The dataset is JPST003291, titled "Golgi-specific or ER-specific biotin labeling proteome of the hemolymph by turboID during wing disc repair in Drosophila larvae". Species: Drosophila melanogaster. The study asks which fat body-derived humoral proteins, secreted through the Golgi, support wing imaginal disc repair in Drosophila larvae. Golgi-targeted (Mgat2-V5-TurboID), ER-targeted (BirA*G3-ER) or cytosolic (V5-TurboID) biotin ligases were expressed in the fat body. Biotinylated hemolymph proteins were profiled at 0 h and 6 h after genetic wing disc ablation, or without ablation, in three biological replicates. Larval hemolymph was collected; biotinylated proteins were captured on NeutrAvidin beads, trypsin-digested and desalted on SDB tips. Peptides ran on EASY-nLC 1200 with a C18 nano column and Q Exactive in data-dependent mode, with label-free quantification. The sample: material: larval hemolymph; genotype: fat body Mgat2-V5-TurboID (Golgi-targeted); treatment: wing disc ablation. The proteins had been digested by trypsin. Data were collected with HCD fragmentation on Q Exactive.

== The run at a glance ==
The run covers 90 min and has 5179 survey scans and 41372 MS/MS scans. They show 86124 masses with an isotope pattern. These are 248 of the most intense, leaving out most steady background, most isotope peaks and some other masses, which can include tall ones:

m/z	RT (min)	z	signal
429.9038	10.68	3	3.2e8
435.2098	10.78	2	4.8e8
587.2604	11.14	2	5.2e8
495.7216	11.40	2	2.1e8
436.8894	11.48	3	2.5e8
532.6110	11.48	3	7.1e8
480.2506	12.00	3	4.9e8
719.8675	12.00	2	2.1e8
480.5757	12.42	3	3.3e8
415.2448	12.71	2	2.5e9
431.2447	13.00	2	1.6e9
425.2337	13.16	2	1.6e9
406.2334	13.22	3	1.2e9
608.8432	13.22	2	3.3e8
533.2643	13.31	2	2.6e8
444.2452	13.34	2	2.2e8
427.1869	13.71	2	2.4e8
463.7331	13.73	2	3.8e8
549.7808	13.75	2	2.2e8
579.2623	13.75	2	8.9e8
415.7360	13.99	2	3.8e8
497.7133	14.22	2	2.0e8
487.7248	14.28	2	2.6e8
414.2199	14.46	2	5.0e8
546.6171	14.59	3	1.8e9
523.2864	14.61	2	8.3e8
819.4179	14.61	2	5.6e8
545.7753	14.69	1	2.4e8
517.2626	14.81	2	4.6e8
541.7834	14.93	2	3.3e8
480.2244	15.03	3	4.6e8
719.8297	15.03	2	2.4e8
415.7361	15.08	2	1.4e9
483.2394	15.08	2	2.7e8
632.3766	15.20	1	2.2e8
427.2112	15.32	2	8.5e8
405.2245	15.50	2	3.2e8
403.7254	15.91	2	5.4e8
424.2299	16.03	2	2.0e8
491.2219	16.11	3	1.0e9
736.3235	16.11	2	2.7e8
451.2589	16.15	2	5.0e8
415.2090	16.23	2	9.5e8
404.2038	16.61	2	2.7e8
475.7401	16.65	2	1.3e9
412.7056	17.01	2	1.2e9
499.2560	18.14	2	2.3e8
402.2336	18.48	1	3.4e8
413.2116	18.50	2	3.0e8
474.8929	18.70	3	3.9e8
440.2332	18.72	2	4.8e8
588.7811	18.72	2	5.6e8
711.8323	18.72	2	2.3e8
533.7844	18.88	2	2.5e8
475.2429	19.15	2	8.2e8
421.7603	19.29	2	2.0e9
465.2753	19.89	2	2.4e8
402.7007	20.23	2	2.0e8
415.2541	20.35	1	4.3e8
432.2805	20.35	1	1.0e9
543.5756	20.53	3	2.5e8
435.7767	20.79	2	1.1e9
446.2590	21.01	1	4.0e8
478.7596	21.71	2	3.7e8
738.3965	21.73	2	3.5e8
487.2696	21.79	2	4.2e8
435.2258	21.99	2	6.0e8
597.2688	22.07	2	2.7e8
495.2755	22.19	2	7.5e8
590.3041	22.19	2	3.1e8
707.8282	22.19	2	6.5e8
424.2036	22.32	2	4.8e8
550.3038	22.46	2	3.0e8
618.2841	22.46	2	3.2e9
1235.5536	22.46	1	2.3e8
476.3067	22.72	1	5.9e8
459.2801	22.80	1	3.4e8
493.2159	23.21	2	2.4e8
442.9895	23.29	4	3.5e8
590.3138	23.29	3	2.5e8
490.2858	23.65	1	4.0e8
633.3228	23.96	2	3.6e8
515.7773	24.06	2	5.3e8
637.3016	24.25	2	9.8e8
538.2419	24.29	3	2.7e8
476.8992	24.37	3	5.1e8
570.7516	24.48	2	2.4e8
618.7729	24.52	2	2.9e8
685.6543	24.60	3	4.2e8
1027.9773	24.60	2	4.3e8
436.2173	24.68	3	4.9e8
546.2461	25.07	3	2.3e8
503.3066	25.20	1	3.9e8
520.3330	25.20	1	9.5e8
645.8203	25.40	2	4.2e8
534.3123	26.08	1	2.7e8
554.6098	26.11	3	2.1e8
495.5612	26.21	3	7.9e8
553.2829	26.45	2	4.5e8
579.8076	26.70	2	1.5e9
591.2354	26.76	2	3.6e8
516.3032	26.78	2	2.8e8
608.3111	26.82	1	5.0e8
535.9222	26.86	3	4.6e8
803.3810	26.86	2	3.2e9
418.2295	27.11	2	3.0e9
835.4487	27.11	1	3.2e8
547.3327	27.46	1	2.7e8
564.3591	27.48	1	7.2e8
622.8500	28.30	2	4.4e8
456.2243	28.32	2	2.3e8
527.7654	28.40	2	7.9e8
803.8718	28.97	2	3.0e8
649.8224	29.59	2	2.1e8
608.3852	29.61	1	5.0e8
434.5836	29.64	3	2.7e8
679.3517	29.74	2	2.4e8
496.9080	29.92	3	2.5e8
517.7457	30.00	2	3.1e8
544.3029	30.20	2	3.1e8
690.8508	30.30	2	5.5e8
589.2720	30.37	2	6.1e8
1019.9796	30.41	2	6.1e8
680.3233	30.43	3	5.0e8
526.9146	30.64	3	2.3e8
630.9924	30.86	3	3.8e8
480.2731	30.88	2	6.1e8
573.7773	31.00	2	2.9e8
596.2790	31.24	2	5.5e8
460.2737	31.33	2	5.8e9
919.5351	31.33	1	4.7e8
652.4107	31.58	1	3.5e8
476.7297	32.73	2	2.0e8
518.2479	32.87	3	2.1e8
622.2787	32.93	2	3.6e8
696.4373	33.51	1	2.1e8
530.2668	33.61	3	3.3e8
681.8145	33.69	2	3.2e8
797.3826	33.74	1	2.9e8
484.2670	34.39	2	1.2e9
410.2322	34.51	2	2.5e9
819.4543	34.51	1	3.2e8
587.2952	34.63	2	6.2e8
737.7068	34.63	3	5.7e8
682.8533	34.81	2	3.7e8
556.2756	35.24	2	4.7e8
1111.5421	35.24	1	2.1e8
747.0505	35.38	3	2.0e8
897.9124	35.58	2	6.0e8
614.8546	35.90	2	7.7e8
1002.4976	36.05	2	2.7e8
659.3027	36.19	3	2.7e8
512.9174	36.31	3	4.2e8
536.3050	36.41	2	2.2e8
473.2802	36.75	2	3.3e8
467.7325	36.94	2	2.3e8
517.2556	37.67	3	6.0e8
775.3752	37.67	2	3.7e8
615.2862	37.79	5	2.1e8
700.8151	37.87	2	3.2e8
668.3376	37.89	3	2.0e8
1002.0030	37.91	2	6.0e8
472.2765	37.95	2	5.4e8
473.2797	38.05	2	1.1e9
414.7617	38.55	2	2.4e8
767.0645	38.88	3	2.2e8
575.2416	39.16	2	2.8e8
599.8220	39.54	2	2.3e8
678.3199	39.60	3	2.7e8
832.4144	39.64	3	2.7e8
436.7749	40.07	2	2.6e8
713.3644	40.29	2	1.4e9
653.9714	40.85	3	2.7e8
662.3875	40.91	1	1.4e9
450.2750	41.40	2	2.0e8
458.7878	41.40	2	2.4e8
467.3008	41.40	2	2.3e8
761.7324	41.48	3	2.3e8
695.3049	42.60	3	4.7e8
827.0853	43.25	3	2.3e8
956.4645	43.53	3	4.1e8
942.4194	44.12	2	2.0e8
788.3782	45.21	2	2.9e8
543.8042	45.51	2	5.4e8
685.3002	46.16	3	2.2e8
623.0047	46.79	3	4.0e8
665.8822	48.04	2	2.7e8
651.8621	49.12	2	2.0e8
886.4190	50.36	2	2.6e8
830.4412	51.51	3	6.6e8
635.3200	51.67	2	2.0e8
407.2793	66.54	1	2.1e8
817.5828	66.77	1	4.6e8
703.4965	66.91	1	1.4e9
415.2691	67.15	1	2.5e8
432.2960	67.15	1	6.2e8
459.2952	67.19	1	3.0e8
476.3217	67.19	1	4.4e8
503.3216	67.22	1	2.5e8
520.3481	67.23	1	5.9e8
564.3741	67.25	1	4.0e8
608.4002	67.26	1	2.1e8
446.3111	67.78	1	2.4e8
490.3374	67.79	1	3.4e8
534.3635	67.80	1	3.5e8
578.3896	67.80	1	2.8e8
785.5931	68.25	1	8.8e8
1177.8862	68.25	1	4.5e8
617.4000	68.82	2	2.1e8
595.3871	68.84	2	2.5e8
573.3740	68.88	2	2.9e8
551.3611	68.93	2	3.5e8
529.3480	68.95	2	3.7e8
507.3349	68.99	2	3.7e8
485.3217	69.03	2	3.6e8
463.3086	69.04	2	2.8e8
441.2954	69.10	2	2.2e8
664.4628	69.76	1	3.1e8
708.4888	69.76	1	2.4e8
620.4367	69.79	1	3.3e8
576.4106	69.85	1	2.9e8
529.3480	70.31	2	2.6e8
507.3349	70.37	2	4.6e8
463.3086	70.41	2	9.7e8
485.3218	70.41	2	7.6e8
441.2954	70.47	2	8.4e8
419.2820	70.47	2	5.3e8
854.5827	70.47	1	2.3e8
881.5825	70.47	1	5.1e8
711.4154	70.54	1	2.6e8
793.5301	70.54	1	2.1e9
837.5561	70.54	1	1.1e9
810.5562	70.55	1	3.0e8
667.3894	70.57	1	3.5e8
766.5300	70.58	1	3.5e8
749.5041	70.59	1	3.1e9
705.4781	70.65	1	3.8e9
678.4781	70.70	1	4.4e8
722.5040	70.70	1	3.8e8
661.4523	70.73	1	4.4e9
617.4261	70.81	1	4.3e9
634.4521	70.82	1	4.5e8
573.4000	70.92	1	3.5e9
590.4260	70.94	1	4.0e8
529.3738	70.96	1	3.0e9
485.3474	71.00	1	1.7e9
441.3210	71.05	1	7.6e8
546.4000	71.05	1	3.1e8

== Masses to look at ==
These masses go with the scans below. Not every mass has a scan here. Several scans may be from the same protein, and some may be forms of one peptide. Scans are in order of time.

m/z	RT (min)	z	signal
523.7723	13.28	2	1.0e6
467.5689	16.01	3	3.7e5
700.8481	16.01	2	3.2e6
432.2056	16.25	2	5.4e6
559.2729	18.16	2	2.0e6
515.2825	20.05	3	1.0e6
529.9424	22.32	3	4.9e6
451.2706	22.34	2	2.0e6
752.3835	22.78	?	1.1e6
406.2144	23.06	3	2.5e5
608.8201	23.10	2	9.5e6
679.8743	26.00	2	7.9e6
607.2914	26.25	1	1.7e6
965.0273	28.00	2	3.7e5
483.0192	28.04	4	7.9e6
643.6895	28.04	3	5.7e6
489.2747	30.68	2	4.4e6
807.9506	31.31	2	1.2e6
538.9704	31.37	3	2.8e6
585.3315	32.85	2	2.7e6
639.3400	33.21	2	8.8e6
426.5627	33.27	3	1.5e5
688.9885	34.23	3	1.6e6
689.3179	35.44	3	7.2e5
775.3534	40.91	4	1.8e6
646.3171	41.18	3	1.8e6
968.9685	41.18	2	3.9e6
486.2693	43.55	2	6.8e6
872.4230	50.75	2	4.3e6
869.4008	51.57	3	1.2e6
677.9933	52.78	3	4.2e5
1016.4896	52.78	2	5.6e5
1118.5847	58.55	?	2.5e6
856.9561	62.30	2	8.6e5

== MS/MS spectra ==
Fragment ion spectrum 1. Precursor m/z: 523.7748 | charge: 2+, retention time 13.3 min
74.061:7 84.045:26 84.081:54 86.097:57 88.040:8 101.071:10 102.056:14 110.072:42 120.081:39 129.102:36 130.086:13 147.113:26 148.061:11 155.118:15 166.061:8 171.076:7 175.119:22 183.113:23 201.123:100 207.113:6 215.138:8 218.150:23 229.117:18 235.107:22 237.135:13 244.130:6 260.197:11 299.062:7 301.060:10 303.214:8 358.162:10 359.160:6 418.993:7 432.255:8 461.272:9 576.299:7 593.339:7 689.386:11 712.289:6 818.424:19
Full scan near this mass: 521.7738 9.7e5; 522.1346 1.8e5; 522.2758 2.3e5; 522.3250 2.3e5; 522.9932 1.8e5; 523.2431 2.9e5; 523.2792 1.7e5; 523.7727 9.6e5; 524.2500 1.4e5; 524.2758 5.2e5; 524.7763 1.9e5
Likeliest peptide: DIELDKDAK, probability 90%
Protein: Imaginal disk growth factor 6 (Idgf6, Q23997)
Peak labels: 147.113 -> y1 | 218.150 -> y2 | 461.272 -> y4 | 576.299 -> y5 | 689.386 -> y6 | 818.424 -> y7 | 229.117 -> b2 | 358.162 -> b3 | 129.102 -> y1-H2O | 130.086 -> y1-NH3 | 88.040 -> a1 | 201.123 -> a2 | 244.130 -> int(DK) | 84.045 -> immonium E-H2O | 84.081 -> immonium K-NH3 | 86.097 -> immonium L/I | 102.056 -> immonium E

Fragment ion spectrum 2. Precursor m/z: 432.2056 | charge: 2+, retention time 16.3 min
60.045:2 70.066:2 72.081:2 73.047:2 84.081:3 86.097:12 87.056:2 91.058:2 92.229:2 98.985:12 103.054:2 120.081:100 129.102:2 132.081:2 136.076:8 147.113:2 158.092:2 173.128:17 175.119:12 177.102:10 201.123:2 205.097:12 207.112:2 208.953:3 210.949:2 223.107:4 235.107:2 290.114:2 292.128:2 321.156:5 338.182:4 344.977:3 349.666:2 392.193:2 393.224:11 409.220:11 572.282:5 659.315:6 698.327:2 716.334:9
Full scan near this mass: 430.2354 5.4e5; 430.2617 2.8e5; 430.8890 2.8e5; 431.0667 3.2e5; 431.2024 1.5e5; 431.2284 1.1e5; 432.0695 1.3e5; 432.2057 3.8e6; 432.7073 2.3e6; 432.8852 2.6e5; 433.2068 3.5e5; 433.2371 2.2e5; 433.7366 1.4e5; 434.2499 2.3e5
Likeliest peptide: FGSYAYR, probability 99%
Protein: Imaginal disk growth factor 6 (Idgf6, Q23997) (or a close relative)
Peak labels: 175.119 -> y1 | 338.182 -> y2 | 409.220 -> y3 | 572.282 -> y4 | 659.315 -> y5 | 716.334 -> y6 | 205.097 -> b2 | 292.128 -> b3 | 158.092 -> y1-NH3 | 321.156 -> y2-NH3 | 392.193 -> y3-NH3 | 698.327 -> y6-H2O | 349.666 -> y6-H2O++ | 177.102 -> a2 | 207.112 -> int(YA-CO) | 235.107 -> int(YA) | 60.045 -> immonium S | 120.081 -> immonium F | 136.076 -> immonium Y

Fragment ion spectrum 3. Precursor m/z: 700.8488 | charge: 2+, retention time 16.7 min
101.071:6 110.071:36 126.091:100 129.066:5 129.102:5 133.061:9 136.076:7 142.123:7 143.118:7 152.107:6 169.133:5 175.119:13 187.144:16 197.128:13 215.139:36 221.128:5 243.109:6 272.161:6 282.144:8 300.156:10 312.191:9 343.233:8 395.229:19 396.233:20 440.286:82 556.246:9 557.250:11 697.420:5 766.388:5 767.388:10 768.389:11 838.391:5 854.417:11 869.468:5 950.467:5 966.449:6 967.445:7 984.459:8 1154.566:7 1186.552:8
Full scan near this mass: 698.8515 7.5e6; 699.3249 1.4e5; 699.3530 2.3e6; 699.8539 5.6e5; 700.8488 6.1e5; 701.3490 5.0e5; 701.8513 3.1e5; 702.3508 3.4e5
Likeliest peptide: LTDDSGDTGVPPVK, probability 90%
Protein: Imaginal disk growth factor 6 (Idgf6, Q23997)
Peak labels: 343.233 -> y3 | 440.286 -> y4 | 697.420 -> y7 | 869.468 -> y9 | 1186.552 -> y12 | 215.139 -> b2 | 129.102 -> y1-H2O | 197.128 -> b2-H2O | 187.144 -> a2

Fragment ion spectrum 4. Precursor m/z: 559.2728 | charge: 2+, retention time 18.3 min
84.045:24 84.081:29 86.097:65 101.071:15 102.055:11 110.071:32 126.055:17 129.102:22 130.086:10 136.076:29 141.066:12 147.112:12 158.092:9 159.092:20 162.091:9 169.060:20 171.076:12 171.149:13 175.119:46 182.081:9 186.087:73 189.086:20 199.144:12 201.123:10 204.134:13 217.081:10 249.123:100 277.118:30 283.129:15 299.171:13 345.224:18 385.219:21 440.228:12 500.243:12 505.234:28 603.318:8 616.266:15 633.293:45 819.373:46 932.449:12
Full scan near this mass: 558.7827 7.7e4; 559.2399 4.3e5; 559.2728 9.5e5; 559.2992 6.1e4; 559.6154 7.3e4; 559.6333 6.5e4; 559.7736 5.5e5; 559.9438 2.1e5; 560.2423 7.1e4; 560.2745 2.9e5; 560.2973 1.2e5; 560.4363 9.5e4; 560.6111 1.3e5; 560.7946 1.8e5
Likeliest peptide: ANLWQSQDR, probability 99%
Protein: Attacin-C (AttC, Q95NH6)
Peak labels: 175.119 -> y1 | 505.234 -> y4 | 633.293 -> y5 | 819.373 -> y6 | 932.449 -> y7 | 186.087 -> b2 | 299.171 -> b3 | 616.266 -> y5-NH3 | 169.060 -> b2-NH3 | 158.092 -> a2 | 84.045 -> immonium Q-NH3 | 86.097 -> immonium L/I | 101.071 -> immonium Q | 159.092 -> immonium W

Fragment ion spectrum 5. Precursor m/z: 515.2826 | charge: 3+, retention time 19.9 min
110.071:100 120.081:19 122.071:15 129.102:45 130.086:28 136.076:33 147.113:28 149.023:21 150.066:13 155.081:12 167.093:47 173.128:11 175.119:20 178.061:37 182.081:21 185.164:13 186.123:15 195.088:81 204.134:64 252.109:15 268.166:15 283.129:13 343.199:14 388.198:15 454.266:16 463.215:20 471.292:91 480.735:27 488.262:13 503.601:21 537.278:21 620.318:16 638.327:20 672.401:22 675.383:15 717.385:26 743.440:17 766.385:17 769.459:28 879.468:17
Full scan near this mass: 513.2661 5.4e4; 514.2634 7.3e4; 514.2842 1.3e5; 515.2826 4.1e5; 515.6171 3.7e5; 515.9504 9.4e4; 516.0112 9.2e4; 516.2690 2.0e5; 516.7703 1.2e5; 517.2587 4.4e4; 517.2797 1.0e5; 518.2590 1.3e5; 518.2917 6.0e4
Likeliest peptide: GHGATLTHANIPGLGK, probability 99%
Protein: Attacin-C (AttC, Q95NH6)
Peak labels: 147.113 -> y1 | 204.134 -> y2 | 471.292 -> y5 | 769.459 -> y8 | 675.383 -> y14++ | 195.088 -> b2 | 252.109 -> b3 | 537.278 -> b6 | 638.327 -> b7 | 388.198 -> b8++ | 480.735 -> b10++ | 129.102 -> y1-H2O | 130.086 -> y1-NH3 | 186.123 -> y2-H2O | 454.266 -> y5-NH3 | 620.318 -> b7-H2O | 167.093 -> a2 | 155.081 -> int(PG) | 268.166 -> int(IPG) | 343.199 -> int(GATL) | 110.071 -> immonium H

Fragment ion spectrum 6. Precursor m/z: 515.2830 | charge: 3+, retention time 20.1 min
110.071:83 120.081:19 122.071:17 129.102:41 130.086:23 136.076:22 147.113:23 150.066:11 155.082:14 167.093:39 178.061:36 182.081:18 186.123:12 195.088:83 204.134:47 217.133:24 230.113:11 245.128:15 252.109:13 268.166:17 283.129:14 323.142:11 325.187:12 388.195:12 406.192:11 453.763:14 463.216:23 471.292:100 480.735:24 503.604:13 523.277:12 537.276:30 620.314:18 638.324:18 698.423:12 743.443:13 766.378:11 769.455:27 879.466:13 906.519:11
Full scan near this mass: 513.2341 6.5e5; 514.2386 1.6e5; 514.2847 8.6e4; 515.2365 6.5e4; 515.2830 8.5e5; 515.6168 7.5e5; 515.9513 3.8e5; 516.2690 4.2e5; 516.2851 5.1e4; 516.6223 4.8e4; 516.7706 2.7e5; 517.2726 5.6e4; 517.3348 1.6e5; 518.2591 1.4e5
The same precursor as scan 5 and at about the same time. Shared peaks include scan 5's b6, b7, b8++, b10++, y1, y2, y5 and y8.
Likeliest peptide: GHGATLTHANIPGLGK, probability 99%
Protein: Attacin-C (AttC, Q95NH6)
Peak labels: 147.113 -> y1 | 204.134 -> y2 | 471.292 -> y5 | 698.423 -> y7 | 769.455 -> y8 | 906.519 -> y9 | 453.763 -> y9++ | 195.088 -> b2 | 252.109 -> b3 | 537.276 -> b6 | 638.324 -> b7 | 388.195 -> b8++ | 480.735 -> b10++ | 129.102 -> y1-H2O | 130.086 -> y1-NH3 | 186.123 -> y2-H2O | 620.314 -> b7-H2O | 167.093 -> a2 | 155.082 -> int(PG) | 230.113 -> int(GAT) | 268.166 -> int(IPG) | 325.187 -> int(NIP) | 110.071 -> immonium H

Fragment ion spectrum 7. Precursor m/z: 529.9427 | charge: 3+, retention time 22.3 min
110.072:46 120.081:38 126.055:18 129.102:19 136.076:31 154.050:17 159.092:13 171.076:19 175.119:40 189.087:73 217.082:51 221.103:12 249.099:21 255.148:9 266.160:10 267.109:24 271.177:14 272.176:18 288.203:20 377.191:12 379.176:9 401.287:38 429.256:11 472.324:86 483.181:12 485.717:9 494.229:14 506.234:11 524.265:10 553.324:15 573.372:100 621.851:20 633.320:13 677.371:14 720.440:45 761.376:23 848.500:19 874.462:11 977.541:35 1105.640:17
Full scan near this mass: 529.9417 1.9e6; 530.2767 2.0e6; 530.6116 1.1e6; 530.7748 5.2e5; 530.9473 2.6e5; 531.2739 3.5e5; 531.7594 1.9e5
Likeliest peptide: SEEHKEQFTALLR, probability 99%
Protein: Imaginal disk growth factor 6 (Idgf6, Q23997)
Peak labels: 175.119 -> y1 | 288.203 -> y2 | 401.287 -> y3 | 472.324 -> y4 | 573.372 -> y5 | 720.440 -> y6 | 848.500 -> y7 | 977.541 -> y8 | 1105.640 -> y9 | 553.324 -> y9++ | 621.851 -> y10++ | 217.082 -> b2 | 483.181 -> b4 | 271.177 -> y2-NH3 | 677.371 -> y11-H2O++ | 189.087 -> a2 | 524.265 -> p-NH3+++ | 249.099 -> int(EH-H2O) | 266.160 -> int(HK) | 267.109 -> int(EH) | 110.072 -> immonium H | 120.081 -> immonium F

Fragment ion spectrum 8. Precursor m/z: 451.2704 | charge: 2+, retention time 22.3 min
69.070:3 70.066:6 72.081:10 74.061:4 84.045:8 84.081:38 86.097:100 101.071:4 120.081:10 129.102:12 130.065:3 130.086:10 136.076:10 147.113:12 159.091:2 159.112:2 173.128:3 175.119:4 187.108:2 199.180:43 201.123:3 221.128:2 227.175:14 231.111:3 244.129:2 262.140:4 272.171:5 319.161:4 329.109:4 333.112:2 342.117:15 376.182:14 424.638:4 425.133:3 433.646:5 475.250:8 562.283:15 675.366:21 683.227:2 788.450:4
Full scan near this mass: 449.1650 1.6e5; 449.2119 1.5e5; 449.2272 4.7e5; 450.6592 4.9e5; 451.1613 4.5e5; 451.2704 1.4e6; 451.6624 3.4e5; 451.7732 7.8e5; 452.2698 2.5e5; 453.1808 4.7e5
Likeliest peptide: ILLSVGGDK, probability 99%
Protein: Imaginal disk growth factor 6 (Idgf6, Q23997)
Peak labels: 147.113 -> y1 | 262.140 -> y2 | 319.161 -> y3 | 376.182 -> y4 | 475.250 -> y5 | 562.283 -> y6 | 675.366 -> y7 | 788.450 -> y8 | 227.175 -> b2 | 129.102 -> y1-H2O | 130.086 -> y1-NH3 | 244.129 -> y2-H2O | 199.180 -> a2 | 159.112 -> int(SV-CO) | 173.128 -> int(LS-CO) | 187.108 -> int(SV) | 201.123 -> int(LS) | 72.081 -> immonium V | 84.081 -> immonium K-NH3 | 86.097 -> immonium L/I

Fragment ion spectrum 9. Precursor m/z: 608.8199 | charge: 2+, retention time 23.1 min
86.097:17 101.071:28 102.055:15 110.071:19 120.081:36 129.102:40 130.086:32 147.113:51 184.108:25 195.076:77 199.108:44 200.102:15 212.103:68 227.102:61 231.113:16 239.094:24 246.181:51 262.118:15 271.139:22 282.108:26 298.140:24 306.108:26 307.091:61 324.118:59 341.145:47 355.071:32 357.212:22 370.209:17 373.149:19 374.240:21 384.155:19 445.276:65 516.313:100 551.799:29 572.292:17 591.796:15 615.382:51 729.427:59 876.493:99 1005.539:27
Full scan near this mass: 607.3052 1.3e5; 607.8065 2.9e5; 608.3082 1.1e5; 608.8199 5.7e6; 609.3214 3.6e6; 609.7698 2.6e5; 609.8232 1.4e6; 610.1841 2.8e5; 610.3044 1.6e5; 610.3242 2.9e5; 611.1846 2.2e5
Likeliest peptide: NPEFNVAAQVK, probability 99%
Protein: Imaginal disk growth factor 6 (Idgf6, Q23997)
Peak labels: 147.113 -> y1 | 246.181 -> y2 | 374.240 -> y3 | 445.276 -> y4 | 516.313 -> y5 | 615.382 -> y6 | 729.427 -> y7 | 876.493 -> y8 | 1005.539 -> y9 | 551.799 -> y10++ | 212.103 -> b2 | 341.145 -> b3 | 129.102 -> y1-H2O | 130.086 -> y1-NH3 | 357.212 -> y3-NH3 | 195.076 -> b2-NH3 | 324.118 -> b3-NH3 | 184.108 -> a2 | 199.108 -> int(PE-CO) | 200.102 -> int(AQ) | 227.102 -> int(PE) | 262.118 -> int(FN) | 271.139 -> int(AAQ) | 370.209 -> int(VAAQ) | 101.071 -> immonium Q | 102.055 -> immonium E | 120.081 -> immonium F

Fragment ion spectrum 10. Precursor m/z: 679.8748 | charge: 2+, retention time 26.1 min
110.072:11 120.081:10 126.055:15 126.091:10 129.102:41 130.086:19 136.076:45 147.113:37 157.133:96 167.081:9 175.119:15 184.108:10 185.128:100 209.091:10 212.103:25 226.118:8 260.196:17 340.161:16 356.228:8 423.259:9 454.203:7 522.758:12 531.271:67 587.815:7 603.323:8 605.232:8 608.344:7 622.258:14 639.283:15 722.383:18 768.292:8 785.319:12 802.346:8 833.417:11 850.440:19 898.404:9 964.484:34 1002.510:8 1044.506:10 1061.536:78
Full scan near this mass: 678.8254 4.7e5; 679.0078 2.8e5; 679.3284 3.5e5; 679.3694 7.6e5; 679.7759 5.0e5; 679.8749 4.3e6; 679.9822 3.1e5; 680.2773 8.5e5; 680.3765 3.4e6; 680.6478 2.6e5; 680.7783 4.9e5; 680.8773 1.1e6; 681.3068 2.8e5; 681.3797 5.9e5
Likeliest peptide: ALLPNQNNAYLK, probability 99%
Protein: Imaginal disk growth factor 6 (Idgf6, Q23997)
Peak labels: 147.113 -> y1 | 260.196 -> y2 | 423.259 -> y3 | 608.344 -> y5 | 722.383 -> y6 | 850.440 -> y7 | 964.484 -> y8 | 1061.536 -> y9 | 531.271 -> y9++ | 587.815 -> y10++ | 185.128 -> b2 | 129.102 -> y1-H2O | 130.086 -> y1-NH3 | 833.417 -> y7-NH3 | 1044.506 -> y9-NH3 | 522.758 -> y9-NH3++ | 157.133 -> a2 | 184.108 -> int(PN-CO) | 212.103 -> int(PN) | 340.161 -> int(PNQ) | 454.203 -> int(PNQN) | 639.283 -> int(PNQNNA) | 136.076 -> immonium Y

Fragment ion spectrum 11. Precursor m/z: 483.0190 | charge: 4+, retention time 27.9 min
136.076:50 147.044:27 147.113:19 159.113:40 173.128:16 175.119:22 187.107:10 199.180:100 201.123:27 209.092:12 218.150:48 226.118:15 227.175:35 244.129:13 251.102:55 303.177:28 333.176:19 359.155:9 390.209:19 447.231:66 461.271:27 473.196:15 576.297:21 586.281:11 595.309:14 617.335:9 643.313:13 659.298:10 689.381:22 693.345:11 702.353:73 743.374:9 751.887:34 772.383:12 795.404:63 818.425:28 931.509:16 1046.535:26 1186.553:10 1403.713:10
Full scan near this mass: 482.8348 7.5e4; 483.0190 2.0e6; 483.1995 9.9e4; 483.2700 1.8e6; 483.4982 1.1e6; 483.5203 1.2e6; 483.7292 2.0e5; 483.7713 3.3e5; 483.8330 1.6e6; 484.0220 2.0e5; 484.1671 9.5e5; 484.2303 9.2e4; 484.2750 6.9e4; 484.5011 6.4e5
Relative to scan 1, the neutral mass is about 882.51 Da heavier. Shared peaks include scan 1's y1, y2, y4, y5, y6 and y7.
Likeliest peptide: ILLSVGGDKDIELDKDAK, probability 99%
Protein: Imaginal disk growth factor 6 (Idgf6, Q23997)
Peak labels: 147.113 -> y1 | 218.150 -> y2 | 333.176 -> y3 | 461.271 -> y4 | 576.297 -> y5 | 689.381 -> y6 | 818.425 -> y7 | 931.509 -> y8 | 1046.535 -> y9 | 702.353 -> y13++ | 751.887 -> y14++ | 795.404 -> y15++ | 227.175 -> b2 | 201.123 -> y2-NH3 | 693.345 -> y13-H2O++ | 743.374 -> y14-NH3++ | 199.180 -> a2 | 159.113 -> int(SV-CO) | 187.107 -> int(SV) | 244.129 -> int(DK) | 359.155 -> int(DKD)

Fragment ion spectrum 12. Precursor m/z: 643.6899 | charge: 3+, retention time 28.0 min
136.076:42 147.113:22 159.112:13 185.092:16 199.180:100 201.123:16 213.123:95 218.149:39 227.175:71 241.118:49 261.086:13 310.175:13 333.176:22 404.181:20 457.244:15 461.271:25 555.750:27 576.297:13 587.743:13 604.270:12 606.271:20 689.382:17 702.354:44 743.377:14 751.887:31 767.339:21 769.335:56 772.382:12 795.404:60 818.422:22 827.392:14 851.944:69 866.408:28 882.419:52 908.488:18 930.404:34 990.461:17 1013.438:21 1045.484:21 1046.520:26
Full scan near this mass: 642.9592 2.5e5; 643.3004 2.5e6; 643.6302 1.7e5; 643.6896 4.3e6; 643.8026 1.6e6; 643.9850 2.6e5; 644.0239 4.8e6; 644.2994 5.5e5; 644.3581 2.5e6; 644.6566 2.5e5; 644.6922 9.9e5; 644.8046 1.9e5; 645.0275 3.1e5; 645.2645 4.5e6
Same neutral mass as scan 11, in a different charge state and at about the same time. Recurring here: scan 11's y3, y4, y5, y6, y7, y13++, y14++ and y15++.
Likeliest peptide: ILLSVGGDKDIELDKDAK, probability 99%
Protein: Imaginal disk growth factor 6 (Idgf6, Q23997)
Peak labels: 147.113 -> y1 | 218.149 -> y2 | 333.176 -> y3 | 461.271 -> y4 | 576.297 -> y5 | 689.382 -> y6 | 818.422 -> y7 | 702.354 -> y13++ | 751.887 -> y14++ | 795.404 -> y15++ | 851.944 -> y16++ | 908.488 -> y17++ | 227.175 -> b2 | 201.123 -> y2-NH3 | 743.377 -> y14-NH3++ | 199.180 -> a2

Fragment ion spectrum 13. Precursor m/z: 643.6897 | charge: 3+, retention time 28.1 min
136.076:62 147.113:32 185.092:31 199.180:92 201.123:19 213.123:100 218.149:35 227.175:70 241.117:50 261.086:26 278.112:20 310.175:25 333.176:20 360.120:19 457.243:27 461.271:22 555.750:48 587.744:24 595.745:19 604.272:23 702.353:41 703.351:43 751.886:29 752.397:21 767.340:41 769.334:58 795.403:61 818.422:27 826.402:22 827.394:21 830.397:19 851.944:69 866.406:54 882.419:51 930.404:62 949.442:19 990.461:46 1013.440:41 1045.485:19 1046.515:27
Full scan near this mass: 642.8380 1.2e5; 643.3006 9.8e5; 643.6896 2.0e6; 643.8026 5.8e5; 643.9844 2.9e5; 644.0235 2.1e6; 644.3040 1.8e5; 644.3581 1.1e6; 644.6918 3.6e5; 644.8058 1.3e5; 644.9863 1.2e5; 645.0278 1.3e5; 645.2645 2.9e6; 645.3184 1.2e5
The same neutral mass as scan 11, in a different charge state and at about the same time. Shared peaks include scan 11's y1, y2, y3, y4, y7, y13++, y14++ and y15++.
Likeliest peptide: ILLSVGGDKDIELDKDAK, probability 99%
Protein: Imaginal disk growth factor 6 (Idgf6, Q23997)
Peak labels: 147.113 -> y1 | 218.149 -> y2 | 333.176 -> y3 | 461.271 -> y4 | 818.422 -> y7 | 702.353 -> y13++ | 751.886 -> y14++ | 795.403 -> y15++ | 851.944 -> y16++ | 227.175 -> b2 | 201.123 -> y2-NH3 | 199.180 -> a2

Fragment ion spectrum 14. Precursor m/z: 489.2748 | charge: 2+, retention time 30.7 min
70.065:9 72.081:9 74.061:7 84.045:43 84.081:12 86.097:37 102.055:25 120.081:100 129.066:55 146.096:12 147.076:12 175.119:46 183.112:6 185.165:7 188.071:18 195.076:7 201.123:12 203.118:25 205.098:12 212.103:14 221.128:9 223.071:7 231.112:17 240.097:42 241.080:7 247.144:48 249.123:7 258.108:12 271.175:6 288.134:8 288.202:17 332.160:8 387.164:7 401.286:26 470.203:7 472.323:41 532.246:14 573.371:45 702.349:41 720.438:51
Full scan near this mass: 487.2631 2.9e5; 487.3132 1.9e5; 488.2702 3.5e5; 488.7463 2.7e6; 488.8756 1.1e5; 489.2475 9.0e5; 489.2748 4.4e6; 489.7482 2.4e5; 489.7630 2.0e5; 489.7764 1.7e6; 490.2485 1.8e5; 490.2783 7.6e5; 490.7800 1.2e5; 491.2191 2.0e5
Relative to scan 7, the neutral mass is about 610.27 Da lighter. The peaks in common include scan 7's y1, y2, y3, y4, y5 and y6.
Likeliest peptide: EQFTALLR, probability 99%
Protein: Imaginal disk growth factor 6 (Idgf6, Q23997)
Peak labels: 175.119 -> y1 | 288.202 -> y2 | 401.286 -> y3 | 472.323 -> y4 | 573.371 -> y5 | 720.438 -> y6 | 258.108 -> b2 | 271.175 -> y2-NH3 | 240.097 -> b2-H2O | 241.080 -> b2-NH3 | 387.164 -> b3-H2O | 102.055 -> a1 | 221.128 -> int(FT-CO) | 231.112 -> int(FT-H2O) | 249.123 -> int(FT) | 74.061 -> immonium T | 84.045 -> immonium E-H2O | 86.097 -> immonium L/I | 120.081 -> immonium F

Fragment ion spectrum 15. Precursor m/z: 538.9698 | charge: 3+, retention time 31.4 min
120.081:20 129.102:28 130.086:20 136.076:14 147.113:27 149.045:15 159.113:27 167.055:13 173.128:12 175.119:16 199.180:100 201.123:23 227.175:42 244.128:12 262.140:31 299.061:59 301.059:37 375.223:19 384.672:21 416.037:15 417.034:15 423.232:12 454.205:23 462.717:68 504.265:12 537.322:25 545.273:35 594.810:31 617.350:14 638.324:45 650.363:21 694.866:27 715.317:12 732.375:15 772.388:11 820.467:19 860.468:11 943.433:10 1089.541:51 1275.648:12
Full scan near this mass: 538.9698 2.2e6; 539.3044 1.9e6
Compared with scan 11, the neutral mass is about 314.16 Da lighter. The peaks in common include that scan's b2 and y1. Moved by the same mass: that scan's y5 to 262.140 (y2 here), y6 to 375.223 (y3 here), y7 to 504.265 (y4 here), y8 to 617.350 (y5 here), y9 to 732.375 (y6 here).
Likeliest peptide: ILLSVGGDKDIELDK, probability 99%
Protein: Imaginal disk growth factor 6 (Idgf6, Q23997)
Peak labels: 147.113 -> y1 | 262.140 -> y2 | 375.223 -> y3 | 504.265 -> y4 | 617.350 -> y5 | 732.375 -> y6 | 860.468 -> y7 | 1089.541 -> y10 | 545.273 -> y10++ | 594.810 -> y11++ | 1275.648 -> y12 | 638.324 -> y12++ | 694.866 -> y13++ | 227.175 -> b2 | 129.102 -> y1-H2O | 130.086 -> y1-NH3 | 244.128 -> y2-H2O | 199.180 -> a2 | 173.128 -> int(LS-CO) | 201.123 -> int(LS)

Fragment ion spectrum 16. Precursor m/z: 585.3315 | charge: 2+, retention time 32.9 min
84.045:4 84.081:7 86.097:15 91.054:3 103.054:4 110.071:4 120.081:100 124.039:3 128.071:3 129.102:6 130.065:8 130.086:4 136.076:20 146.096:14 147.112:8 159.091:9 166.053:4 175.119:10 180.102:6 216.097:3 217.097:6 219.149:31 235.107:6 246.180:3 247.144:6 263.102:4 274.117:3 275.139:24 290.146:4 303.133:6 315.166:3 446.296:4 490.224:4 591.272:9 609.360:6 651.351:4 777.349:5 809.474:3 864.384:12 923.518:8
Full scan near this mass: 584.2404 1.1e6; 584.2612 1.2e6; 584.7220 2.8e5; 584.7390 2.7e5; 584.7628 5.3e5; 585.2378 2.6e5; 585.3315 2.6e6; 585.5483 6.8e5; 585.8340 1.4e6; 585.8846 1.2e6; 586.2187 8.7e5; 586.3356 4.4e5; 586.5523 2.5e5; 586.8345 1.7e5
Likeliest peptide: FVNTVYSLVK, probability 99%
Protein: Imaginal disk growth factor 6 (Idgf6, Q23997)
Peak labels: 147.112 -> y1 | 246.180 -> y2 | 446.296 -> y4 | 609.360 -> y5 | 809.474 -> y7 | 923.518 -> y8 | 247.144 -> b2 | 129.102 -> y1-H2O | 130.086 -> y1-NH3 | 219.149 -> a2 | 216.097 -> int(NT) | 315.166 -> int(VNT) | 84.081 -> immonium K-NH3 | 86.097 -> immonium L/I | 120.081 -> immonium F | 136.076 -> immonium Y

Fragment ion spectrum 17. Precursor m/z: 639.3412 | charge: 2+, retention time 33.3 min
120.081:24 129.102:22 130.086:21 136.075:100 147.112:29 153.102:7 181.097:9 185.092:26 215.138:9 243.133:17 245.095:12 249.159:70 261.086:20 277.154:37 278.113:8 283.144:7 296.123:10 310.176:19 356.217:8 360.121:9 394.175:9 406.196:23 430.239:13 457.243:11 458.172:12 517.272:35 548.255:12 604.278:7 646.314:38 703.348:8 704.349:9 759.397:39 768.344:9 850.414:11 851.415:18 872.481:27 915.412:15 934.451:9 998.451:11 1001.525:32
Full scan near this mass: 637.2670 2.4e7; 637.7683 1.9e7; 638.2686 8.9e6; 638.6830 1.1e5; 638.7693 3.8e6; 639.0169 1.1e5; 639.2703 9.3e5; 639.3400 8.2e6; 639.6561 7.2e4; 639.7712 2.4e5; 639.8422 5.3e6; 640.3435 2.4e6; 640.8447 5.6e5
Likeliest peptide: YLELLESPTGR, probability 99%
Protein: Imaginal disk growth factor 6 (Idgf6, Q23997)
Peak labels: 430.239 -> y4 | 517.272 -> y5 | 646.314 -> y6 | 759.397 -> y7 | 872.481 -> y8 | 1001.525 -> y9 | 277.154 -> b2 | 406.196 -> b3 | 249.159 -> a2 | 185.092 -> int(SP) | 215.138 -> int(LE-CO) | 243.133 -> int(LE) | 356.217 -> int(LEL) | 136.075 -> immonium Y

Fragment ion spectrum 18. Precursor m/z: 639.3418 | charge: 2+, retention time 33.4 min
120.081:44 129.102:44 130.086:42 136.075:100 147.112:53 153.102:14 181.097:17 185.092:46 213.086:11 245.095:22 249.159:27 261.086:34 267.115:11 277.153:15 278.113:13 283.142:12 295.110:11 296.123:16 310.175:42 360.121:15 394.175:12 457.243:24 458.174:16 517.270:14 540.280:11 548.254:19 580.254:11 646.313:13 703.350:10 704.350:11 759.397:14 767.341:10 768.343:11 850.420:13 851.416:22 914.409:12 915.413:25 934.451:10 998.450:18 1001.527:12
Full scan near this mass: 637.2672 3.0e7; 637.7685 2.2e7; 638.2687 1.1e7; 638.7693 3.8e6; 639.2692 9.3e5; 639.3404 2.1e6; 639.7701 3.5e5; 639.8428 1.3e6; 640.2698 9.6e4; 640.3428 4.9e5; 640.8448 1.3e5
The same precursor as scan 17 and at about the same time. The peaks in common include that scan's b2, y5, y6, y7 and y9.
Likeliest peptide: YLELLESPTGR, probability 90%
Protein: Imaginal disk growth factor 6 (Idgf6, Q23997)
Peak labels: 517.270 -> y5 | 646.313 -> y6 | 759.397 -> y7 | 1001.527 -> y9 | 277.153 -> b2 | 249.159 -> a2 | 136.075 -> immonium Y

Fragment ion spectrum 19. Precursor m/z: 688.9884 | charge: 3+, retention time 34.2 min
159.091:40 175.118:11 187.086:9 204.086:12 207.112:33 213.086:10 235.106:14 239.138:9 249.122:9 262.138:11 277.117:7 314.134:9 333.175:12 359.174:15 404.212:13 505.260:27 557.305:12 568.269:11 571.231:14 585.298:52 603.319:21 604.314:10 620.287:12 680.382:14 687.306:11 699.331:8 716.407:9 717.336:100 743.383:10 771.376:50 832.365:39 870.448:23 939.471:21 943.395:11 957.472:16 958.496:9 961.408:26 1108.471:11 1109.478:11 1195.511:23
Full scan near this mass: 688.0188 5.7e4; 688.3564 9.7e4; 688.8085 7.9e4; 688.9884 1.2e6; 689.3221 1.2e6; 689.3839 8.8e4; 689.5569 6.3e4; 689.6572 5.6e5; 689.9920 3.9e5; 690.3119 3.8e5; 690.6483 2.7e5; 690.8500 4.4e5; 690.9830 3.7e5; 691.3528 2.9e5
Likeliest peptide: KGDNGIWVSFEDPDTAADK, probability 99%
Protein: Imaginal disk growth factor 6 (Idgf6, Q23997)
Peak labels: 262.138 -> y2 | 333.175 -> y3 | 404.212 -> y4 | 505.260 -> y5 | 620.287 -> y6 | 717.336 -> y7 | 359.174 -> y7++ | 832.365 -> y8 | 961.408 -> y9 | 1108.471 -> y10 | 1195.511 -> y11 | 585.298 -> b6 | 771.376 -> b7 | 870.448 -> b8 | 957.472 -> b9 | 699.331 -> y7-H2O | 943.395 -> y9-H2O | 568.269 -> b6-NH3 | 939.471 -> b9-H2O | 557.305 -> a6 | 743.383 -> a7 | 207.112 -> int(SF-CO) | 213.086 -> int(DP) | 235.106 -> int(SF) | 249.122 -> int(FE-CO) | 277.117 -> int(FE) | 314.134 -> int(PDT) | 571.231 -> int(PDTAAD) | 159.091 -> immonium W | 1109.478 -> y10 13C

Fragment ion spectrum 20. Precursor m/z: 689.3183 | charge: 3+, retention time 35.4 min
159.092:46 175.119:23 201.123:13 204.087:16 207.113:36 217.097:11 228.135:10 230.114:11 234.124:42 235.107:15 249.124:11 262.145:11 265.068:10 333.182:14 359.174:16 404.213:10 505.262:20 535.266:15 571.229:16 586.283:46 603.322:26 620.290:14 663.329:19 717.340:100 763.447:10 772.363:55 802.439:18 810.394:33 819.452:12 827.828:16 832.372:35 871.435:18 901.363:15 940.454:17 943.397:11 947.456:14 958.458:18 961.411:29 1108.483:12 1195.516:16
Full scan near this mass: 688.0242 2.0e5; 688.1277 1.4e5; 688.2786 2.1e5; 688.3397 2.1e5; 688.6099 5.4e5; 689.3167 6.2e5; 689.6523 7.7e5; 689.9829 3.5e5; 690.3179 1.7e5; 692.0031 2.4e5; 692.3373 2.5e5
Relative to scan 19, the neutral mass is about 0.99 Da heavier. Recurring here: scan 19's y5, y6, y7, y7++, y8, y9, y10 and y11. Moved by the same mass: that scan's b6 to 586.283, b7 to 772.363, b8 to 871.435, b9 to 958.458.
Likeliest peptide: KGDN(deam)GIWVSFEDPDTAADK, probability 90%
Protein: Imaginal disk growth factor 6 (Idgf6, Q23997)
Peak labels: 262.145 -> y2 | 333.182 -> y3 | 404.213 -> y4 | 505.262 -> y5 | 620.290 -> y6 | 717.340 -> y7 | 359.174 -> y7++ | 832.372 -> y8 | 961.411 -> y9 | 1108.483 -> y10 | 1195.516 -> y11 | 586.283 -> b6 | 772.363 -> b7 | 871.435 -> b8 | 958.458 -> b9 | 943.397 -> y9-H2O | 940.454 -> b9-H2O | 207.113 -> int(SF-CO) | 217.097 -> int(SF-H2O) | 235.107 -> int(SF) | 159.092 -> immonium W

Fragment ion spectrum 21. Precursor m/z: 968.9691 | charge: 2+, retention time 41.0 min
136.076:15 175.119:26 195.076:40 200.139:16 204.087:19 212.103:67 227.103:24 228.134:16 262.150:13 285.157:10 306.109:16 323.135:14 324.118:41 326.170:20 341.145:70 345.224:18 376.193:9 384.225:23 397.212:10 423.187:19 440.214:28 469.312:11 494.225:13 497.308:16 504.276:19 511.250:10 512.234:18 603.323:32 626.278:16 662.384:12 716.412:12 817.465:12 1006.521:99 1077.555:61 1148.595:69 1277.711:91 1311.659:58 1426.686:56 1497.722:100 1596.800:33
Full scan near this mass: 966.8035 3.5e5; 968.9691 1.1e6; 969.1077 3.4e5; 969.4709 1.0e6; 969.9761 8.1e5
Likeliest peptide: NPEVADYAAPIYELSER, probability 99%
Protein: Imaginal disk growth factor 6 (Idgf6, Q23997)
Peak labels: 175.119 -> y1 | 504.276 -> y4 | 1006.521 -> y8 | 1077.555 -> y9 | 1148.595 -> y10 | 1311.659 -> y11 | 1426.686 -> y12 | 1497.722 -> y13 | 1596.800 -> y14 | 212.103 -> b2 | 341.145 -> b3 | 440.214 -> b4 | 511.250 -> b5 | 626.278 -> b6 | 195.076 -> b2-NH3 | 323.135 -> b3-H2O | 324.118 -> b3-NH3 | 423.187 -> b4-NH3 | 494.225 -> b5-NH3 | 227.103 -> int(PE) | 326.170 -> int(PEV) | 512.234 -> int(PEVAD) | 136.076 -> immonium Y

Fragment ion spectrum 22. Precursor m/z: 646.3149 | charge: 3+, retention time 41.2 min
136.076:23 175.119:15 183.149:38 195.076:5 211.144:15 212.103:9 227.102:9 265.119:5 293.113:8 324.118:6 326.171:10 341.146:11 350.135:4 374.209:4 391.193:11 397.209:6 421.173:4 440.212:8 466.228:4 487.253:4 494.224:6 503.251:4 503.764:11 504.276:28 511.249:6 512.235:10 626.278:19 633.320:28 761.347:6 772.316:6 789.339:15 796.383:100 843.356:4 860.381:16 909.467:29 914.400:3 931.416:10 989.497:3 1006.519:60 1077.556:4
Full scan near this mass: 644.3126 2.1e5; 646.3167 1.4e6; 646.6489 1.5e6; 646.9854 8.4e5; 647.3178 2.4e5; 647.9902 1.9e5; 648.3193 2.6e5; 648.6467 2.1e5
Same neutral mass as scan 21, in a different charge state and at about the same time. Shared peaks include that scan's b3, b4, b5, b6, y1, y4, y8 and y9.
Likeliest peptide: NPEVADYAAPIYELSER, probability 99%
Protein: Imaginal disk growth factor 6 (Idgf6, Q23997)
Peak labels: 175.119 -> y1 | 391.193 -> y3 | 504.276 -> y4 | 633.320 -> y5 | 796.383 -> y6 | 909.467 -> y7 | 1006.519 -> y8 | 503.764 -> y8++ | 1077.556 -> y9 | 212.103 -> b2 | 341.146 -> b3 | 440.212 -> b4 | 511.249 -> b5 | 626.278 -> b6 | 789.339 -> b7 | 860.381 -> b8 | 931.416 -> b9 | 487.253 -> y4-NH3 | 989.497 -> y8-NH3 | 195.076 -> b2-NH3 | 324.118 -> b3-NH3 | 494.224 -> b5-NH3 | 772.316 -> b7-NH3 | 843.356 -> b8-NH3 | 761.347 -> a7 | 183.149 -> int(PI-CO) | 211.144 -> int(PI) | 227.102 -> int(PE) | 265.119 -> int(YE-CO) | 293.113 -> int(YE) | 326.171 -> int(PEV) | 350.135 -> int(ADY) | 374.209 -> int(PIY) | 397.209 -> int(PEVA) | 421.173 -> int(ADYA) | 503.251 -> int(PIYE) | 512.235 -> int(PEVAD) | 136.076 -> immonium Y

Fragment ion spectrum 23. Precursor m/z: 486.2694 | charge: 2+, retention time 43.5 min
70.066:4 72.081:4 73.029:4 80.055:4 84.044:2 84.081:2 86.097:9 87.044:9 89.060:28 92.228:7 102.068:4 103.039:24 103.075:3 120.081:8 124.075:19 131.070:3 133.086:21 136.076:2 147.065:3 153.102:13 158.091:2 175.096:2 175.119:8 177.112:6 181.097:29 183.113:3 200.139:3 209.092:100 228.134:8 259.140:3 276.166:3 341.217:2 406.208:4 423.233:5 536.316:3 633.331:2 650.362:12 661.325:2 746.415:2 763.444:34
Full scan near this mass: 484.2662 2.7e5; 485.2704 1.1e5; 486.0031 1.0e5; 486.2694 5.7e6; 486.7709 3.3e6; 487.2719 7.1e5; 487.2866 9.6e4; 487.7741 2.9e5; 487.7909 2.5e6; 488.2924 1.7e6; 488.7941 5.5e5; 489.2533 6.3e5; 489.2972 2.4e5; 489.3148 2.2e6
Likeliest peptide: (pyro)-QPIAAGLYR, probability 30%
Protein: RING-type E3 ubiquitin transferase (dnr1, A0A0B4KFY0), if the peptide is right
Peak labels: 175.119 -> y1 | 650.362 -> y6 | 763.444 -> y7 | 209.092 -> b2 | 158.091 -> y1-NH3 | 633.331 -> y6-NH3 | 746.415 -> y7-NH3 | 84.044 -> a1 | 181.097 -> a2 | 70.066 -> immonium P | 86.097 -> immonium L/I | 136.076 -> immonium Y

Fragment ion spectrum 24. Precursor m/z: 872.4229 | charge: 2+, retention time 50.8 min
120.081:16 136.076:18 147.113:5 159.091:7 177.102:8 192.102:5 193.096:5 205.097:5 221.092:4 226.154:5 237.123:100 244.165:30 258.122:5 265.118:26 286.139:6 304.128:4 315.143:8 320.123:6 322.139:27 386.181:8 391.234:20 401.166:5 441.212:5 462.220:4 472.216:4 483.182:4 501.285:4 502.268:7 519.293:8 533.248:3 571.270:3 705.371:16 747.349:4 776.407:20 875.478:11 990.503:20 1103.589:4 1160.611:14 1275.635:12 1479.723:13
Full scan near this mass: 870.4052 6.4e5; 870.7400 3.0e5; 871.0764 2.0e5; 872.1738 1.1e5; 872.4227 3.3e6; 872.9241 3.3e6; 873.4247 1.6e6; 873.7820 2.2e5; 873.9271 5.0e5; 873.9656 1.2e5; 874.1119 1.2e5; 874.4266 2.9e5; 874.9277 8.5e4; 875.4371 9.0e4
Likeliest peptide: TYGFDGLDLGWQFPK, probability 45% or TYGFDGLDVAWQFPK, probability 40%
Protein: Chitinase-like protein Idgf4 (Idgf4, Q9W303), if the peptide is right
Peak labels under the best match: 147.113 -> y1 | 244.165 -> y2 | 391.234 -> y3 | 519.293 -> y4 | 705.371 -> y5 | 875.478 -> y7 | 990.503 -> y8 | 1103.589 -> y9 | 1160.611 -> y10 | 1275.635 -> y11 | 1479.723 -> y13 | 265.118 -> b2 | 322.139 -> b3 | 226.154 -> y2-H2O | 502.268 -> y4-NH3 | 304.128 -> b3-H2O | 237.123 -> a2 | 177.102 -> int(GF-CO) | 193.096 -> int(YG-CO) | 205.097 -> int(GF) | 221.092 -> int(YG) | 286.139 -> int(DGL) | 315.143 -> int(WQ) | 320.123 -> int(GFD) | 401.166 -> int(DGLD) | 472.216 -> int(DLGW) | 120.081 -> immonium F | 136.076 -> immonium Y | 159.091 -> immonium W

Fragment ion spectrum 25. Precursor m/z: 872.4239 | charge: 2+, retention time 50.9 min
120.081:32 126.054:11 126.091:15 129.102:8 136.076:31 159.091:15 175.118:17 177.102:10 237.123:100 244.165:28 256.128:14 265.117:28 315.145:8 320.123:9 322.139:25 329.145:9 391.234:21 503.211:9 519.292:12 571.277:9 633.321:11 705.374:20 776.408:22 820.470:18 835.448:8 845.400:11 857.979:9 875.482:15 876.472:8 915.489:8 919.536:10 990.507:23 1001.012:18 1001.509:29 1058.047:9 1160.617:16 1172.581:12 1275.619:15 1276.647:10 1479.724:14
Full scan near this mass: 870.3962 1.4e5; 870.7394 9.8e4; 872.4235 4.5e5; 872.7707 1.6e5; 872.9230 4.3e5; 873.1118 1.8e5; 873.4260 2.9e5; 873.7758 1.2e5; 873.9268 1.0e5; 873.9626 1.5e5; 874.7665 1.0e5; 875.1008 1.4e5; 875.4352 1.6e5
Likeliest peptide: TYGFDGLDLGWQFPK, probability 60% or TYGFDGLDVAWQFPK, probability 30%
Protein: Chitinase-like protein Idgf4 (Idgf4, Q9W303), if the peptide is right
Peak labels under the best match: 244.165 -> y2 | 391.234 -> y3 | 519.292 -> y4 | 705.374 -> y5 | 875.482 -> y7 | 990.507 -> y8 | 1160.617 -> y10 | 1275.619 -> y11 | 1479.724 -> y13 | 265.117 -> b2 | 322.139 -> b3 | 129.102 -> y1-H2O | 237.123 -> a2 | 315.145 -> int(WQ) | 320.123 -> int(GFD) | 120.081 -> immonium F | 136.076 -> immonium Y | 159.091 -> immonium W

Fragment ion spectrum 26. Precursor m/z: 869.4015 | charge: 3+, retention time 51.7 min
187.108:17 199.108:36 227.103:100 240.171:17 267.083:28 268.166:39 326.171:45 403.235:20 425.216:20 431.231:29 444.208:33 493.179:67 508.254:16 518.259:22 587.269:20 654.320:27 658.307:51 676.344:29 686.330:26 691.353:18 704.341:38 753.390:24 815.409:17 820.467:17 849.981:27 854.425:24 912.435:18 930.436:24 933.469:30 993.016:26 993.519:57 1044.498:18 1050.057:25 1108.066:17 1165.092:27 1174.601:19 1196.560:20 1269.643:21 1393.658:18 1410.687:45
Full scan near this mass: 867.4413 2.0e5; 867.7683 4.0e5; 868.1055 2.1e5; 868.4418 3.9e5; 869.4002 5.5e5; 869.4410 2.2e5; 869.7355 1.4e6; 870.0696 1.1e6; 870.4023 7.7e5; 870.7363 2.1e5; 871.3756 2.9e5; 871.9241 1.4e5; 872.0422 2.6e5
Likeliest peptide: DVKDEAPVGGNTQVPGIYSWPEVC[+45.9877], probability 90%
Protein: Imaginal disk growth factor 6 (Idgf6, Q23997)
Peak labels: 267.083 -> y2 | 493.179 -> y4 | 1196.560 -> y22++ | 587.269 -> b5 | 658.307 -> b6 | 854.425 -> b8 | 1410.687 -> b14 | 326.171 -> b3-NH3 | 1393.658 -> b14-NH3 | 187.108 -> a2 | 268.166 -> int(APV) | 425.216 -> int(PVGGN) | 431.231 -> int(PGIY) | 444.208 -> int(KDEA) | 518.259 -> int(PGIYS) | 704.341 -> int(PGIYSW)

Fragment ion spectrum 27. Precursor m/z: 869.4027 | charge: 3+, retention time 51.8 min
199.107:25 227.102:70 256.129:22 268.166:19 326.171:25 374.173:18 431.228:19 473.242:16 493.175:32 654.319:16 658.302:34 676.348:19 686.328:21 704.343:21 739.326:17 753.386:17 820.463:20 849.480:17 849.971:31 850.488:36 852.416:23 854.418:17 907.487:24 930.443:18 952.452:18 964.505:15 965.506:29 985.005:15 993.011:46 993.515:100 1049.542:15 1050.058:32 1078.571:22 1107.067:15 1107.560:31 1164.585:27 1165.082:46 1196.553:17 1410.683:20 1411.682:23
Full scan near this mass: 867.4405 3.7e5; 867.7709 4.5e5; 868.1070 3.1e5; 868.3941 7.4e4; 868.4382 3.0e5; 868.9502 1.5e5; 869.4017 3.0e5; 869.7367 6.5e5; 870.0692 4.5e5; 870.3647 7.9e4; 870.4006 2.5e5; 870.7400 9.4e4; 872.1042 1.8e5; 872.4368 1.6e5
The same precursor as scan 26 and at about the same time. Recurring here: scan 26's b6, b8, b14, y4 and y22++.
Likeliest peptide: DVKDEAPVGGNTQVPGIYSWPEVC[+45.9877], probability 60%
Protein: Imaginal disk growth factor 6 (Idgf6, Q23997), if the peptide is right
Peak labels: 493.175 -> y4 | 1196.553 -> y22++ | 658.302 -> b6 | 854.418 -> b8 | 1410.683 -> b14 | 326.171 -> b3-NH3 | 1411.682 -> b14 13C

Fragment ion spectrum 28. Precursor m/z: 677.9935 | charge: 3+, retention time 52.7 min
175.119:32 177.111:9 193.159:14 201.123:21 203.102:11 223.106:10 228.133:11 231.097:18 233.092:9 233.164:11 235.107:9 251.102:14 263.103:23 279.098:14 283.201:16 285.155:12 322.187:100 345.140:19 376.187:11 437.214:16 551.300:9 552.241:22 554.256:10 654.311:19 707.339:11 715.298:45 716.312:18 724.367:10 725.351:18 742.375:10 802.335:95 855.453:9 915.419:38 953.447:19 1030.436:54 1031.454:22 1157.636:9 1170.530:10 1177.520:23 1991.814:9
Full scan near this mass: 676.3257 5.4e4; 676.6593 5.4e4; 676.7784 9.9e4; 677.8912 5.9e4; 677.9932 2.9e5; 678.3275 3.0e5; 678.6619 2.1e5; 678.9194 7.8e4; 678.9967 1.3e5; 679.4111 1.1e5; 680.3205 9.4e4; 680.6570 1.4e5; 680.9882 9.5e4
Likeliest peptide: TENLGGVALFDLSYDDFR, probability 99%
Protein: Imaginal disk growth factor 6 (Idgf6, Q23997)
Peak labels: 175.119 -> y1 | 322.187 -> y2 | 437.214 -> y3 | 552.241 -> y4 | 715.298 -> y5 | 802.335 -> y6 | 915.419 -> y7 | 1030.436 -> y8 | 1177.520 -> y9 | 231.097 -> b2 | 345.140 -> b3 | 742.375 -> b8 | 855.453 -> b9 | 554.256 -> b6-H2O | 654.311 -> b7-NH3 | 724.367 -> b8-H2O | 725.351 -> b8-NH3 | 203.102 -> a2 | 201.123 -> int(LS) | 223.106 -> int(SY-CO) | 228.133 -> int(NL) | 233.092 -> int(SY-H2O) | 235.107 -> int(FD-CO) | 251.102 -> int(SY) | 263.103 -> int(FD) | 279.098 -> int(YD) | 285.155 -> int(NLG) | 376.187 -> int(LFD)

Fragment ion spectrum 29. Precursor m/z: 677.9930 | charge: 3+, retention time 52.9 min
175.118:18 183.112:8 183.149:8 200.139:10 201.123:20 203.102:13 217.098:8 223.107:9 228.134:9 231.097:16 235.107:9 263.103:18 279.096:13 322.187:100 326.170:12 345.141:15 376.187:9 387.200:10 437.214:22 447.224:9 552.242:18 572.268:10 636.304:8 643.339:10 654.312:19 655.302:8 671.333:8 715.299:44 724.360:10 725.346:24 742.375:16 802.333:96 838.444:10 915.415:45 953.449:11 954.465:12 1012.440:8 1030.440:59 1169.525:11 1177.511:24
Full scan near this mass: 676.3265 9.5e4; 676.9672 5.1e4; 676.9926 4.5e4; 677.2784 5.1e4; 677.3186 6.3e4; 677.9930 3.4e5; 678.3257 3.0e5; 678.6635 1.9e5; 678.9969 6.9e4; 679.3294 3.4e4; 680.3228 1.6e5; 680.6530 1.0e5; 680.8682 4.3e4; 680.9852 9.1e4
The same precursor as scan 28 and at about the same time. Shared peaks include that scan's y2, y3, y4, y5, y6, y7, y8 and y9.
Likeliest peptide: TENLGGVALFDLSYDDFR, probability 99%
Protein: Imaginal disk growth factor 6 (Idgf6, Q23997)
Peak labels: 175.118 -> y1 | 322.187 -> y2 | 437.214 -> y3 | 552.242 -> y4 | 715.299 -> y5 | 802.333 -> y6 | 915.415 -> y7 | 1030.440 -> y8 | 1177.511 -> y9 | 231.097 -> b2 | 345.141 -> b3 | 572.268 -> b6 | 671.333 -> b7 | 742.375 -> b8 | 1012.440 -> y8-H2O | 654.312 -> b7-NH3 | 724.360 -> b8-H2O | 725.346 -> b8-NH3 | 203.102 -> a2 | 643.339 -> a7 | 183.112 -> int(LS-H2O) | 200.139 -> int(NL-CO) | 201.123 -> int(LS) | 228.134 -> int(NL) | 235.107 -> int(FD-CO) | 263.103 -> int(FD) | 279.096 -> int(YD) | 376.187 -> int(LFD) | 447.224 -> int(ALFD)

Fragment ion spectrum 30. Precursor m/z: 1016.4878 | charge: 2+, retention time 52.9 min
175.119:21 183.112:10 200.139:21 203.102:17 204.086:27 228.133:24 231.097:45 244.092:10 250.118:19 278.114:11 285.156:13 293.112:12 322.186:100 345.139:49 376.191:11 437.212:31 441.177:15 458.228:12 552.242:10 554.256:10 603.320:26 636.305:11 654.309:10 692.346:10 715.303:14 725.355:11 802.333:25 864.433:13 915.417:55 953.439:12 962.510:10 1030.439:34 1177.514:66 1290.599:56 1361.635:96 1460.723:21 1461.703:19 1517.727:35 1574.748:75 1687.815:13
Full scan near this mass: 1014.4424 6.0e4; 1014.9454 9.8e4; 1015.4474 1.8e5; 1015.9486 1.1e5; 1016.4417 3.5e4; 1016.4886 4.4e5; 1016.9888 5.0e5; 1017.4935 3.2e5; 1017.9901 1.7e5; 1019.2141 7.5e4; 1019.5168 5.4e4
Same neutral mass as scan 28, in a different charge state and at about the same time. The peaks in common include that scan's y2, y3, y4, y5, y6, y7, y8 and y9.
Likeliest peptide: TENLGGVALFDLSYDDFR, probability 99%
Protein: Imaginal disk growth factor 6 (Idgf6, Q23997)
Peak labels: 175.119 -> y1 | 322.186 -> y2 | 437.212 -> y3 | 552.242 -> y4 | 715.303 -> y5 | 802.333 -> y6 | 915.417 -> y7 | 1030.439 -> y8 | 1177.514 -> y9 | 1290.599 -> y10 | 1361.635 -> y11 | 1517.727 -> y13 | 1574.748 -> y14 | 1687.815 -> y15 | 231.097 -> b2 | 345.139 -> b3 | 458.228 -> b4 | 554.256 -> b6-H2O | 654.309 -> b7-NH3 | 203.102 -> a2 | 200.139 -> int(NL-CO) | 228.133 -> int(NL) | 244.092 -> int(EN) | 285.156 -> int(NLG)

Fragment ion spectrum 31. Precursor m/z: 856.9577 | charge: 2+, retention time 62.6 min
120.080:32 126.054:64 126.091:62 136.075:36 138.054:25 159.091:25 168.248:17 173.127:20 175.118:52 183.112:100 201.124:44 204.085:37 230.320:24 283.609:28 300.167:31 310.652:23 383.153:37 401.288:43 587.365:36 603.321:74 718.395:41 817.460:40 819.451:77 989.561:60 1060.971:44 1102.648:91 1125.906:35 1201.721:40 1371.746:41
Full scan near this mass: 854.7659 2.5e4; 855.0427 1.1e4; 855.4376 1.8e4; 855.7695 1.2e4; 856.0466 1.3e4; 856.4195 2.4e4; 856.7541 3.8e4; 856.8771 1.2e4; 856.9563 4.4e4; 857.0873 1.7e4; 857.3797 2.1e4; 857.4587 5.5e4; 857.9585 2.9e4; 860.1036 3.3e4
Likeliest peptide: none found

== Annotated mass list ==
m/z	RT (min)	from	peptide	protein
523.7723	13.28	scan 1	DIELDKDAK	Idgf6
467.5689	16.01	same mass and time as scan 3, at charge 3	LTDDSGDTGVPPVK	Idgf6
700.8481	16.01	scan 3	LTDDSGDTGVPPVK	Idgf6
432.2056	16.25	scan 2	FGSYAYR	Idgf6 (or a close relative)
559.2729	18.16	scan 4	ANLWQSQDR	AttC
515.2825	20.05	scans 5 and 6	GHGATLTHANIPGLGK	AttC
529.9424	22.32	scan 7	SEEHKEQFTALLR	Idgf6
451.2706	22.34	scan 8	ILLSVGGDK	Idgf6
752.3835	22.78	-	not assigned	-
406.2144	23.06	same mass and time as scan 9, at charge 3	NPEFNVAAQVK	Idgf6
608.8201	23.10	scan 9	NPEFNVAAQVK	Idgf6
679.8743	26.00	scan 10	ALLPNQNNAYLK	Idgf6
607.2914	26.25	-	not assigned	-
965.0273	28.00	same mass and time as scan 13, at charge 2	ILLSVGGDKDIELDKDAK	Idgf6
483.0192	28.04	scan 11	ILLSVGGDKDIELDKDAK	Idgf6
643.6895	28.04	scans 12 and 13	ILLSVGGDKDIELDKDAK	Idgf6
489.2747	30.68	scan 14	EQFTALLR	Idgf6
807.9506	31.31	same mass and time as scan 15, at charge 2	ILLSVGGDKDIELDK	Idgf6
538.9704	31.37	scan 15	ILLSVGGDKDIELDK	Idgf6
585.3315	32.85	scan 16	FVNTVYSLVK	Idgf6
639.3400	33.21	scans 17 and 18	YLELLESPTGR	Idgf6
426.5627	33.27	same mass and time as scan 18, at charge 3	YLELLESPTGR	Idgf6
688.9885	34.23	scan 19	KGDNGIWVSFEDPDTAADK	Idgf6
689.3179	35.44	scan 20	KGDN(deam)GIWVSFEDPDTAADK	Idgf6
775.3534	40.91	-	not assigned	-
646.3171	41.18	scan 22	NPEVADYAAPIYELSER	Idgf6
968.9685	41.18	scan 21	NPEVADYAAPIYELSER	Idgf6
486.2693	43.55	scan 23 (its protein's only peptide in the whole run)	(pyro)-QPIAAGLYR (only a guess)	dnr1, if the peptide is right (rests on one peptide)
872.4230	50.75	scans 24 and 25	TYGFDGLDLGWQFPK (uncertain)	Idgf4, if the peptide is right
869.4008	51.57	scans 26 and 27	DVKDEAPVGGNTQVPGIYSWPEVC[+45.9877]	Idgf6
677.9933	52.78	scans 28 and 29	TENLGGVALFDLSYDDFR	Idgf6
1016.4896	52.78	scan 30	TENLGGVALFDLSYDDFR	Idgf6
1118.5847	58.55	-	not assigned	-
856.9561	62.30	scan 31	not assigned	-

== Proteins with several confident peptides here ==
- Scans 1, 2, 3, 7, 8, 9, 10, 11, 12, 13, 14, 15, 16, 17, 18, 19, 20, 21, 22, 26, 28, 29 and 30: 16 peptides of Imaginal disk growth factor 6 (Idgf6, Q23997). These scans cover residues 108-125, 131-141, 144-153, 199-211, 263-290, 315-364, 380-386, 391-409 and 415-432 of its 452 residues. 1 of the peptides could also come from a close relative. Scan 27 may belong here too.
- Scans 4, 5 and 6: 2 peptides of Attacin-C (AttC, Q95NH6). These scans cover residues 175-190 and 198-206 of its 241 residues.